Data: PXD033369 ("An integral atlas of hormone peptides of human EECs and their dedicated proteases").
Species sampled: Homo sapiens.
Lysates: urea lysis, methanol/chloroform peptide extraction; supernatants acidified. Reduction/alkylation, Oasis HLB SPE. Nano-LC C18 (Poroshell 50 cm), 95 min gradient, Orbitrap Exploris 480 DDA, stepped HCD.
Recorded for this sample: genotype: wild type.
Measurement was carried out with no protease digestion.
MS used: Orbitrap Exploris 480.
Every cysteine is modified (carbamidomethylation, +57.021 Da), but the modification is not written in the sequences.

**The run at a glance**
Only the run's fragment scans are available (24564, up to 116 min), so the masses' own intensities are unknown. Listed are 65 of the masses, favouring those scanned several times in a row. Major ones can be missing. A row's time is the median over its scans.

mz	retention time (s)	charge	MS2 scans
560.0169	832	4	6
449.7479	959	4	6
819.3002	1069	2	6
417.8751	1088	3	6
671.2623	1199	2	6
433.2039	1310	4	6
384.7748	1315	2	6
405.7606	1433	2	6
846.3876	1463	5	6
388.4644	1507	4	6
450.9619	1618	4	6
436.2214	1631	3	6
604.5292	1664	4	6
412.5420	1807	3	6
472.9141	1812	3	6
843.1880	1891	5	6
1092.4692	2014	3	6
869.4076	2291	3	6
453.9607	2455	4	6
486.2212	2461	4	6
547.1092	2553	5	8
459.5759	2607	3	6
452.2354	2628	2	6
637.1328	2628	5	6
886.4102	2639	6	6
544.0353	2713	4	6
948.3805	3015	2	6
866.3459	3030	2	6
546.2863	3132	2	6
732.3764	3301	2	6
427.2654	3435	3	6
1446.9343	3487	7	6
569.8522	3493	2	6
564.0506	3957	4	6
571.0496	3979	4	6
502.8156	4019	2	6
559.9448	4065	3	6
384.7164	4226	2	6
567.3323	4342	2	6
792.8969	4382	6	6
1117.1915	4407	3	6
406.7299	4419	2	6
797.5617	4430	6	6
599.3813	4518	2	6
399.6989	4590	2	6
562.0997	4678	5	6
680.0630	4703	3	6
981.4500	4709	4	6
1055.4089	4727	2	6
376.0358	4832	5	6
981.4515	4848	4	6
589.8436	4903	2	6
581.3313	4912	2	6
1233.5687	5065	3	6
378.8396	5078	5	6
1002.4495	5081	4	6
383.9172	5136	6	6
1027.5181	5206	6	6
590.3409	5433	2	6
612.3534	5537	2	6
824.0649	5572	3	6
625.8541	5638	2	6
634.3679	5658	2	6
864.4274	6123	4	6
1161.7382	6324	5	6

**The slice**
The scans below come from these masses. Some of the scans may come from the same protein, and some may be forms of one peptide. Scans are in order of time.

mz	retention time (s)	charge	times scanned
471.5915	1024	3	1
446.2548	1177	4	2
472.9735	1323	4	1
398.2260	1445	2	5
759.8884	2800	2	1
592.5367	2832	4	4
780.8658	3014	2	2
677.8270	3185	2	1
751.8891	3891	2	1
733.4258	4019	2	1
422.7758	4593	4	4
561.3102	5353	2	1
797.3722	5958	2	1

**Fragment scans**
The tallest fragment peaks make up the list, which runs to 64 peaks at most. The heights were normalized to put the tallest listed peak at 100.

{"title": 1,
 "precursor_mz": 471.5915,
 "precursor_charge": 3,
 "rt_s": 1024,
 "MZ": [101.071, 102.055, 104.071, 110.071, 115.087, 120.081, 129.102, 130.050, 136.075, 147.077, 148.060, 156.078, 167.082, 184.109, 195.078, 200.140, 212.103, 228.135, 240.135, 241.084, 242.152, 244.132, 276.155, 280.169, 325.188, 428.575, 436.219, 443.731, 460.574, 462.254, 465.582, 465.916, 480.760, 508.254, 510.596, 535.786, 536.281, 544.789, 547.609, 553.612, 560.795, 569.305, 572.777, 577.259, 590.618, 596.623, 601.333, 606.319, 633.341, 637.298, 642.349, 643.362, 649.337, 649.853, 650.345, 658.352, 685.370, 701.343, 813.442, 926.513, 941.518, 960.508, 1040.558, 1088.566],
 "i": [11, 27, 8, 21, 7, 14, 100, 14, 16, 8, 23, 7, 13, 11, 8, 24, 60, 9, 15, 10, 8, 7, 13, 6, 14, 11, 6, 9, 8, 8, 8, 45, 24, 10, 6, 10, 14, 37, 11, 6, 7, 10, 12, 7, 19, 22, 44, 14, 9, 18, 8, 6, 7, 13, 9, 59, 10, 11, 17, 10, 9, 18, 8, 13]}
Best hit: PNIQAVRTQEKE (secure)
Peak assignments:
101.071 → immonium Q
102.055 → immonium E
130.050 → y(1)-H2O
148.060 → y(1)
184.109 → a(2)
195.078 → b(2)-NH3
200.140 → internal NI-CO
212.103 → b(2)
228.135 → internal NI
242.152 → internal IQ
276.155 → y(2)
325.188 → b(3)
436.219 → b(4)-NH3
465.582 → p-H2O^3
465.916 → p-NH3^3
480.760 → y(8)^2
535.786 → y(9)-H2O^2
536.281 → y(9)-NH3^2
544.789 → y(9)^2
560.795 → b(10)-NH3^2
569.305 → b(10)^2
601.333 → y(10)^2
606.319 → b(6)-NH3
658.352 → y(11)^2
960.508 → y(8)
1088.566 → y(9)

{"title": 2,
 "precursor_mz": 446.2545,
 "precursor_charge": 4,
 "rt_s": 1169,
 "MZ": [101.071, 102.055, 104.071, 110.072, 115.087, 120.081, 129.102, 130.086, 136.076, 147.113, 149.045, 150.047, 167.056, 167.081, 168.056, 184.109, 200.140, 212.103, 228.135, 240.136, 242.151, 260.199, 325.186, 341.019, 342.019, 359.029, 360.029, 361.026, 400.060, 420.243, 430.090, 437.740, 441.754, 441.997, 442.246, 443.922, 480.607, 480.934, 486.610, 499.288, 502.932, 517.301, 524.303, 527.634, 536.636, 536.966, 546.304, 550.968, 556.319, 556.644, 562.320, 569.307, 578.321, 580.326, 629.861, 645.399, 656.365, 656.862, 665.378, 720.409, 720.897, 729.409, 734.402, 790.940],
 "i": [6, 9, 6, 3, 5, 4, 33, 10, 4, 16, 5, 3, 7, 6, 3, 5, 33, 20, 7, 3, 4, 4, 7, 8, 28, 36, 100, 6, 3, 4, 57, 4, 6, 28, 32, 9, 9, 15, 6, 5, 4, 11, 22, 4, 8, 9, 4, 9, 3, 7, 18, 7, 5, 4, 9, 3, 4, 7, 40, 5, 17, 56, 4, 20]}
Relative to scan 1, this peptide measures about 369.24 Da heavier. Recurring here: scan 1's b(2), b(3) and b(10)^2. Shifted by that mass, divided by the ion's charge: scan 1's y(1) to 517.301 (y(4) here), y(2) to 645.399 (y(5) here), y(8)^2 to 665.378 (y(11)^2 here), y(9)^2 to 729.409 (y(12)^2 here).
Best hit: PNIQAVRTQEKEQIK (secure)
Peak assignments:
101.071 → immonium Q
102.055 → immonium E
129.102 → y(1)-H2O
130.086 → y(1)-NH3
147.113 → y(1)
184.109 → a(2)
212.103 → b(2)
260.199 → y(2)
325.186 → b(3)
420.243 → y(10)^3
441.754 → p-H2O^4
441.997 → p-NH3^4
442.246 → p-NH3^4 isotope
443.922 → y(11)^3
486.610 → y(12)^3
499.288 → y(4)-H2O
517.301 → y(4)
524.303 → y(13)^3
562.320 → y(14)^3
569.307 → b(10)^2
580.326 → y(9)^2
629.861 → y(10)^2
645.399 → y(5)
656.365 → y(11)-H2O^2
656.862 → y(11)-NH3^2
665.378 → y(11)^2
720.409 → y(12)-H2O^2
720.897 → y(12)-NH3^2
729.409 → y(12)^2

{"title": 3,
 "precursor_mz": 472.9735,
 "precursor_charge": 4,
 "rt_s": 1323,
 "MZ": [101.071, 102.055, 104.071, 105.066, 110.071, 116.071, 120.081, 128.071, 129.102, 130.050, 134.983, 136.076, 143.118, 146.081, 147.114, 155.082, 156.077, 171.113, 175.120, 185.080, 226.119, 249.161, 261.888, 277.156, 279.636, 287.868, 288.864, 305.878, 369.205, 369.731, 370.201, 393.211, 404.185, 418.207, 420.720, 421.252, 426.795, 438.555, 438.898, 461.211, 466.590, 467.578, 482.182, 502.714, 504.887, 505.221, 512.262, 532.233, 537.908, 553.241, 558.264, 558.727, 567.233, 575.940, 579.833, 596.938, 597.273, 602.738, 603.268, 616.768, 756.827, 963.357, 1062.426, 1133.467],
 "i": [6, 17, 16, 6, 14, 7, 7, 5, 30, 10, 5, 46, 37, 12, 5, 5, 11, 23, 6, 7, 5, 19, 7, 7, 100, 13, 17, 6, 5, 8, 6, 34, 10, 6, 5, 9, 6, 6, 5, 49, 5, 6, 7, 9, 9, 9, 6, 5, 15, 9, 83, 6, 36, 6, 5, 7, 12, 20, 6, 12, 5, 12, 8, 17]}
Best hit: TGQDRVVALVDM(+15.99)DCFF (uncertain)
Peak assignments:
101.071 → immonium Q
120.081 → immonium F
279.636 → b(5)^2
558.264 → b(5)
1062.426 → y(8)
1133.467 → y(9)

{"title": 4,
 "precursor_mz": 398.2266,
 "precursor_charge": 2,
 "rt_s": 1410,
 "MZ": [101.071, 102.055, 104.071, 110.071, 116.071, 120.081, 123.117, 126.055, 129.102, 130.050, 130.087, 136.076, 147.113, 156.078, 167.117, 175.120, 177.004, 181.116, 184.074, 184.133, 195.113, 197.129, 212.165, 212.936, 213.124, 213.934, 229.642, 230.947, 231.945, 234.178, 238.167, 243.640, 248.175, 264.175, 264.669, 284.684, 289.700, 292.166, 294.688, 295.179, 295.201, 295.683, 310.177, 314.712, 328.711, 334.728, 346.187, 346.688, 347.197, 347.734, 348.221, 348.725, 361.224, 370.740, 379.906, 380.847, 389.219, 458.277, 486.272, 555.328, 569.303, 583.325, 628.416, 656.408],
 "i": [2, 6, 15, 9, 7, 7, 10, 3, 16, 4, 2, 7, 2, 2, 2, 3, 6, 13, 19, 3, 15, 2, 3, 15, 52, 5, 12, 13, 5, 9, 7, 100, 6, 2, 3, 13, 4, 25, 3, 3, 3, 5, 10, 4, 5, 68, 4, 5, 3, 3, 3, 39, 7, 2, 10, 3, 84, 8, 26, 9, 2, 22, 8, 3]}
Best hit: PPPPPPPP (secure)
Peak assignments:
116.071 → y(1)
167.117 → a(2)
195.113 → b(2)
213.124 → y(2)
264.175 → a(3)
292.166 → b(3)
310.177 → y(3)
361.224 → a(4)
389.219 → b(4)
458.277 → a(5)
486.272 → b(5)
555.328 → a(6)
583.325 → b(6)

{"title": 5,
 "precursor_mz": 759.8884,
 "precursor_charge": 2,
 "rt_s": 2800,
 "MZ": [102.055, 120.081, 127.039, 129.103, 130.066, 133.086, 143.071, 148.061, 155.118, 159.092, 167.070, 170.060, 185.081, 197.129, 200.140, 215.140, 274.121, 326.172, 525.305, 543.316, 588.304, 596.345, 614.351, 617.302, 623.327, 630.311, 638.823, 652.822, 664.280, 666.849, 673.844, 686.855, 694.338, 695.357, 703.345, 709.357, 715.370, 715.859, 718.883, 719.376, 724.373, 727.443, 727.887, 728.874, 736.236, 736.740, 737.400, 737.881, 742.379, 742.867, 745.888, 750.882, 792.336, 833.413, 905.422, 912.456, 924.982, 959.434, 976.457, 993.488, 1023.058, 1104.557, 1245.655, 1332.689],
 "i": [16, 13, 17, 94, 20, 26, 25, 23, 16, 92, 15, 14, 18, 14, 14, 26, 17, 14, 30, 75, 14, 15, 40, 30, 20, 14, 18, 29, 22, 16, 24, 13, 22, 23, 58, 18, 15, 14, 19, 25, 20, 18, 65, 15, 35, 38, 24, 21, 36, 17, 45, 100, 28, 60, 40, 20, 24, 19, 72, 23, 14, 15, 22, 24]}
Best hit: CKIM(+15.99)DQAITVGAPV (favoured); or CKIM(+15.99)DQIATVGAPV (outside chance)
The peaks leave doubt about the order of one residue pair.
Peak assignments, assuming the first:
197.129 → y(2)-H2O
215.140 → y(2)
525.305 → y(6)-H2O
543.316 → y(6)
617.302 → b(11)^2
652.822 → b(12)^2
664.280 → b(5)
727.443 → y(8)
727.887 → p-CH4SO^2
750.882 → p-H2O^2
792.336 → b(6)
959.434 → b(8)-NH3
976.457 → b(8)

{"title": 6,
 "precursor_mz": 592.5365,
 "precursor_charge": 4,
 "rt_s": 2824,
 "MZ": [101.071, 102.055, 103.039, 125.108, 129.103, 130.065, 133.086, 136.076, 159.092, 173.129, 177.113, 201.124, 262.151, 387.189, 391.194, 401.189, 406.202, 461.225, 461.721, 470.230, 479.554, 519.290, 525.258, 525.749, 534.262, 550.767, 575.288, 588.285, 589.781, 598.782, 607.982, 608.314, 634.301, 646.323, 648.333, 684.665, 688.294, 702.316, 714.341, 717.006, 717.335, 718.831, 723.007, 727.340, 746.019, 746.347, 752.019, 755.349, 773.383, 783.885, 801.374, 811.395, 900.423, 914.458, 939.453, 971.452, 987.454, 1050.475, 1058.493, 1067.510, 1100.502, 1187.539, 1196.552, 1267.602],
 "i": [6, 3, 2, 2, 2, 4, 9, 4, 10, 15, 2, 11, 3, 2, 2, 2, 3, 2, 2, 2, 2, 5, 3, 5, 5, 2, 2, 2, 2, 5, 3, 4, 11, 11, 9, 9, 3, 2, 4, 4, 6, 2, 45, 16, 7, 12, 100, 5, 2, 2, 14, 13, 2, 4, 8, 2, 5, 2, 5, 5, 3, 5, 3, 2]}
Best hit: LSDDDRVIWAEQQYEKERS (secure)
Peak assignments:
101.071 → immonium Q
102.055 → immonium E
136.076 → immonium Y
159.092 → immonium W
173.129 → a(2)
201.124 → b(2)
262.151 → y(2)
387.189 → internal EKE
391.194 → y(3)
401.189 → b(7)^2
406.202 → y(6)^2
461.225 → y(7)-H2O^2
461.721 → y(7)-NH3^2
470.230 → y(7)^2
519.290 → y(4)
525.258 → y(8)-H2O^2
525.749 → y(8)-NH3^2
534.262 → y(8)^2
550.767 → b(9)^2
588.285 → p-NH3^4
589.781 → y(9)-H2O^2
598.782 → y(9)^2
607.982 → y(14)^3
608.314 → y(14)^3 isotope
634.301 → y(10)^2
646.323 → y(15)^3
648.333 → y(5)
684.665 → y(16)^3
718.831 → y(11)-NH3^2
723.007 → y(17)^3
727.340 → y(11)^2
752.019 → y(18)^3
773.383 → a(7)
783.885 → y(12)^2
801.374 → b(7)
811.395 → y(6)
914.458 → b(8)
939.453 → y(7)
1067.510 → y(8)
1196.552 → y(9)
1267.602 → y(10)

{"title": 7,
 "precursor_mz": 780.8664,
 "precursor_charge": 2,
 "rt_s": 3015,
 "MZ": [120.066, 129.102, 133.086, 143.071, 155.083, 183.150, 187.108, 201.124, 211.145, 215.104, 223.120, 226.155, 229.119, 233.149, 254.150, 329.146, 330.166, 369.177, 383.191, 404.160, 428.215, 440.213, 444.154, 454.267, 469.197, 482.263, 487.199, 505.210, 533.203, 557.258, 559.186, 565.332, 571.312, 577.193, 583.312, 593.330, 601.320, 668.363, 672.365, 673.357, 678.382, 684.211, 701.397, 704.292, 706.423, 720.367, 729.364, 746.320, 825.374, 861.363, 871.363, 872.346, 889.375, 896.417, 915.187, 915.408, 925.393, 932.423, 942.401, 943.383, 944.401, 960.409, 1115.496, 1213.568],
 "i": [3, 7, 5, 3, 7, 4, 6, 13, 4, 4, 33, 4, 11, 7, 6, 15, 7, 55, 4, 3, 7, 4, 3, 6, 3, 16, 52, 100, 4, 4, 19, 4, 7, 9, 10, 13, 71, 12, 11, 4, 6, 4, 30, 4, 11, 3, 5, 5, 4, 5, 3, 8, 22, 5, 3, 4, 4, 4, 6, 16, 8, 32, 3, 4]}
Best hit: DVNVEM(+15.99)NAAPGVDLT (secure)
Peak assignments:
120.066 → y(1)
187.108 → a(2)
215.104 → b(2)
233.149 → y(2)
254.150 → internal PGV
329.146 → b(3)
330.166 → y(3)-H2O
369.177 → internal PGVD
404.160 → internal M(+15.99)NAA
428.215 → b(4)
482.263 → internal PGVDL
557.258 → b(5)
583.312 → y(6)-H2O
601.320 → y(6)
672.365 → y(7)
704.292 → b(6)
825.374 → b(8)-CH4SO
871.363 → b(8)-H2O
872.346 → b(8)-NH3
889.375 → b(8)
896.417 → b(9)-CH4SO
942.401 → b(9)-H2O
943.383 → b(9)-NH3
960.409 → b(9)
1115.496 → y(11)-H2O
1213.568 → b(12)

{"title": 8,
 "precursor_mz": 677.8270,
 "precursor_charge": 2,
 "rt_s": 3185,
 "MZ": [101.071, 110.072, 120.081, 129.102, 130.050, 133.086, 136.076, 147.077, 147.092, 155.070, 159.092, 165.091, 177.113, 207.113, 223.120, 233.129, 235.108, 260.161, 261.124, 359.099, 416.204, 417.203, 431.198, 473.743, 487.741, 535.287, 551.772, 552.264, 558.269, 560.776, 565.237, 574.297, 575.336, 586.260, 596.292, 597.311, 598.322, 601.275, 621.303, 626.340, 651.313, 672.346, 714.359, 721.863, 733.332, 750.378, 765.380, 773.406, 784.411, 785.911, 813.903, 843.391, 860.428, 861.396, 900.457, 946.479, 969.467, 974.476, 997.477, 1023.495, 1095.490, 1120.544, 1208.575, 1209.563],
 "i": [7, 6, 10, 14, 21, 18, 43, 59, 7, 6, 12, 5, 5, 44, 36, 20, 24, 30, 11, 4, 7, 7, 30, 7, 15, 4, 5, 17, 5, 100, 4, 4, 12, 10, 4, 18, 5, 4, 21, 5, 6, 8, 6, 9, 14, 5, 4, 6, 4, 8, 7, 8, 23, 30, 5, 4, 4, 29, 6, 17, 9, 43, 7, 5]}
Best hit: not identified

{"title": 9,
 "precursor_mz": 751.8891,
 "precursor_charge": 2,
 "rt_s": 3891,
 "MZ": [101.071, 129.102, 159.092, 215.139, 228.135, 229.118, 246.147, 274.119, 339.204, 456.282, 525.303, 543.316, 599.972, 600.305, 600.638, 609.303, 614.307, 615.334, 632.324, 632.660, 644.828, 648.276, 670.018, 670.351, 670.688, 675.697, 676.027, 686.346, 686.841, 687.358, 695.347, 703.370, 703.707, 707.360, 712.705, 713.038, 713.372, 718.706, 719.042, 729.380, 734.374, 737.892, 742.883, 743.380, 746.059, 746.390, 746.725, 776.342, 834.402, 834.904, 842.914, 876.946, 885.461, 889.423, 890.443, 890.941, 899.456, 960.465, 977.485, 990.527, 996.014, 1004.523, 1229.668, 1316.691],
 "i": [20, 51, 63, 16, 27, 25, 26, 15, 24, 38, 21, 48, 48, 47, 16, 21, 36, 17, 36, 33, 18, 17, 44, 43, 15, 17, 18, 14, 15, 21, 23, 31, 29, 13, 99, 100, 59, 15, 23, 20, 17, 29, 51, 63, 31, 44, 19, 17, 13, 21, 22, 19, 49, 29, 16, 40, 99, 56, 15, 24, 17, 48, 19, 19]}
Best hit: CKIMDQAITVGAPV (probable)
Peak assignments:
101.071 → immonium Q
215.139 → y(2)
525.303 → y(6)-H2O
543.316 → y(6)
600.305 → b(11)-H2O^2
609.303 → b(11)^2
644.828 → b(12)^2
648.276 → b(5)
742.883 → p-H2O^2
743.380 → p-NH3^2
776.342 → b(6)
960.465 → b(8)

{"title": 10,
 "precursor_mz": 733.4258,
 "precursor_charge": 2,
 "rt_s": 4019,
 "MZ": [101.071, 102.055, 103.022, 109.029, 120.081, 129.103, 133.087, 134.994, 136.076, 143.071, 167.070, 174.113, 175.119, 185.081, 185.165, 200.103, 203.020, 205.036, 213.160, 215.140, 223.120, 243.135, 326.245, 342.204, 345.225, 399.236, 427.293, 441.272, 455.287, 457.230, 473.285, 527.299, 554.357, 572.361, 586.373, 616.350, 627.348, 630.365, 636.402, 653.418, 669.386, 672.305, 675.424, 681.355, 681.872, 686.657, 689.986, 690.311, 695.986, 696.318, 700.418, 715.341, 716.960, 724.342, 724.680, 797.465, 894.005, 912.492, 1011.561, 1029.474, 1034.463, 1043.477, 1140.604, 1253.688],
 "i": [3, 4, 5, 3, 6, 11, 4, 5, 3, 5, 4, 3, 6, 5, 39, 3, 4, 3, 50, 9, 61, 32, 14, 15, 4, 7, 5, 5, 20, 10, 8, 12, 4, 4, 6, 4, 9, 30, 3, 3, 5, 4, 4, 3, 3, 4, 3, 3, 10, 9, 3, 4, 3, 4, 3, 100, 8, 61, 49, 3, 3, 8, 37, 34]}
Best hit: LVLEVDPNIQAVR (secure)
Peak assignments:
101.071 → immonium Q
102.055 → immonium E
175.119 → y(1)
185.165 → a(2)
200.103 → internal QA
213.160 → b(2)
215.140 → internal LE-CO
243.135 → internal LE
326.245 → b(3)
342.204 → internal VLE
345.225 → y(3)
399.236 → y(7)^2
427.293 → a(4)
441.272 → internal VLEV
455.287 → b(4)
457.230 → internal LEVD
473.285 → y(4)
554.357 → b(5)
586.373 → y(5)
627.348 → y(11)^2
669.386 → b(6)
700.418 → y(6)
797.465 → y(7)
912.492 → y(8)
1011.561 → y(9)
1140.604 → y(10)
1253.688 → y(11)

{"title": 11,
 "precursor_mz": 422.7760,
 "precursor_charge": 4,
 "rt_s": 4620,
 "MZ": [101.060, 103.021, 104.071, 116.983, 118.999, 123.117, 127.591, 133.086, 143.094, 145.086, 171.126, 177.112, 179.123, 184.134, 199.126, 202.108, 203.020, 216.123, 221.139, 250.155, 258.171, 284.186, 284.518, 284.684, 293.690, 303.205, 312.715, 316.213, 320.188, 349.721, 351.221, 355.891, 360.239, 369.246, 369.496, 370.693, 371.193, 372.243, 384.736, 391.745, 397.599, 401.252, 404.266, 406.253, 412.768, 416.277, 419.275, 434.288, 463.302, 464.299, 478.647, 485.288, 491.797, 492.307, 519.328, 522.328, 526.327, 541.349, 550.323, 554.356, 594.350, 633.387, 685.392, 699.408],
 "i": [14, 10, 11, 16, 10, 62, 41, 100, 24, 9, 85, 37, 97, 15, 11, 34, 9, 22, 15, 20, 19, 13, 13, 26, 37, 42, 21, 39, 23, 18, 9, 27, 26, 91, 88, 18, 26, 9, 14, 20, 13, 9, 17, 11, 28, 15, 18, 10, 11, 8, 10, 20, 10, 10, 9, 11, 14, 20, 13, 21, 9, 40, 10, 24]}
Best hit: unassigned

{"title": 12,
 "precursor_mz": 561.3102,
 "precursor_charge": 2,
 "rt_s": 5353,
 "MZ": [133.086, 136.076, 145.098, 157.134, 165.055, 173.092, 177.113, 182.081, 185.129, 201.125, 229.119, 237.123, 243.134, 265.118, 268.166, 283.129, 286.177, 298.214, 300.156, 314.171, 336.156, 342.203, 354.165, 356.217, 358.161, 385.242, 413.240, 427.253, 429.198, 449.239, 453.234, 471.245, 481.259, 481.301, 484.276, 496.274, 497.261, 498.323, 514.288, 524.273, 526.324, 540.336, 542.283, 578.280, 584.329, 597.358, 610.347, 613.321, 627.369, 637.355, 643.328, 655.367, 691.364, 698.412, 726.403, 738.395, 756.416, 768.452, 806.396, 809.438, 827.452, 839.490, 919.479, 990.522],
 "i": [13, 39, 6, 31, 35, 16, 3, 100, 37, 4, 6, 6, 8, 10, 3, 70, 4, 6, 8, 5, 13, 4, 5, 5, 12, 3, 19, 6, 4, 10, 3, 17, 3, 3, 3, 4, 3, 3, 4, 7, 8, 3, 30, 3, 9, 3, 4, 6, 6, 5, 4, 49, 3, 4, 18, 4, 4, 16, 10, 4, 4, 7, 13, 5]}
Best hit: LALDIEIATY (uncertain); or LALDLEIATY (uncertain)
These differ only by I and L, which have the same mass.
Peak assignments, assuming the first:
136.076 → immonium Y
145.098 → internal AT-CO
157.134 → a(2)
173.092 → internal AT
182.081 → y(1)
185.129 → b(2)
201.125 → internal LD-CO
229.119 → internal LD
243.134 → internal IE
265.118 → y(2)-H2O
268.166 → internal IAT-H2O
283.129 → y(2)
286.177 → internal IAT
298.214 → b(3)
300.156 → internal ALD
314.171 → internal EIA
336.156 → y(3)-H2O
342.203 → internal LDI
354.165 → y(3)
356.217 → internal IEI
358.161 → internal DIE
385.242 → a(4)
413.240 → b(4)
427.253 → internal IEIA
449.239 → y(4)-H2O
471.245 → internal LDIE
526.324 → b(5)
578.280 → y(5)-H2O
627.369 → a(6)
637.355 → b(6)-H2O
655.367 → b(6)
691.364 → y(6)-H2O
768.452 → b(7)
806.396 → y(7)-H2O
839.490 → b(8)
919.479 → y(8)-H2O
990.522 → y(9)-H2O

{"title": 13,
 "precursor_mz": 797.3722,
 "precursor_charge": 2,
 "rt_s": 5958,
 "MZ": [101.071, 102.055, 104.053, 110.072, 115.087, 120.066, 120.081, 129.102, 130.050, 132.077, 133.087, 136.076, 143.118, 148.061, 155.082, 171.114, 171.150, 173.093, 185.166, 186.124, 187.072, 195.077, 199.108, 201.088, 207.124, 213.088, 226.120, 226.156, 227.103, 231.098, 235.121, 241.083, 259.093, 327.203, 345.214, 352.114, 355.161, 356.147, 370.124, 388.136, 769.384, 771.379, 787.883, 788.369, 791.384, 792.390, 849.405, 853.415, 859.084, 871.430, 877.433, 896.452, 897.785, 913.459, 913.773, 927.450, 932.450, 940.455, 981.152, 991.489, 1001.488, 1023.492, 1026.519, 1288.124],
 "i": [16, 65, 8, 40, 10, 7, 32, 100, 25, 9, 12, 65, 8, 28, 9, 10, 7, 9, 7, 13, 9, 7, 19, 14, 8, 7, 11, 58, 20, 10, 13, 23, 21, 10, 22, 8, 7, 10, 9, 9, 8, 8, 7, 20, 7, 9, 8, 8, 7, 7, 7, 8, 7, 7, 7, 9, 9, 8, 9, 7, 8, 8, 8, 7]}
Best hit: unassigned

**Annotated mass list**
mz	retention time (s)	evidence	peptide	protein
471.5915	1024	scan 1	PNIQAVRTQEKE	KRT8 (or a close relative)
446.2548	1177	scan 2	PNIQAVRTQEKEQIK	KRT8 (or a close relative)
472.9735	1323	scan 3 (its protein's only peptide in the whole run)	TGQDRVVALVDM(+15.99)DCFF (uncertain)	POLH, if the peptide is right (rests on one peptide)
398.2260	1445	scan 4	PPPPPPPP	UBR4 (or a close relative)
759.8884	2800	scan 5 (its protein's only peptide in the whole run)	CKIM(+15.99)DQAITVGAPV (uncertain)	PCCB, if the peptide is right (rests on one peptide)
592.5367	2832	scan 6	LSDDDRVIWAEQQYEKERS	PCSK1
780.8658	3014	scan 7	DVNVEM(+15.99)NAAPGVDLT	KRT10 (or a close relative), a contaminant
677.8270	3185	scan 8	not assigned	-
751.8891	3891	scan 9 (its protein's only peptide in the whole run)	CKIMDQAITVGAPV	PCCB (rests on one peptide)
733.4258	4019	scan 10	LVLEVDPNIQAVR	KRT8 (or a close relative)
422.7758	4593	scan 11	not assigned	-
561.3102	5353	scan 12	LALDIEIATY (I or L uncertain)	KRT8 (or a close relative)
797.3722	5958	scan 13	not assigned	-

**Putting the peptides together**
- Scans 1, 2, 10 and 12: 4 peptides of Keratin, type II cytoskeletal 8 (KRT8, P05787). These scans cover residues 76-96 and 382-391 of its 483 residues. 1 of the peptides could also come from a close relative.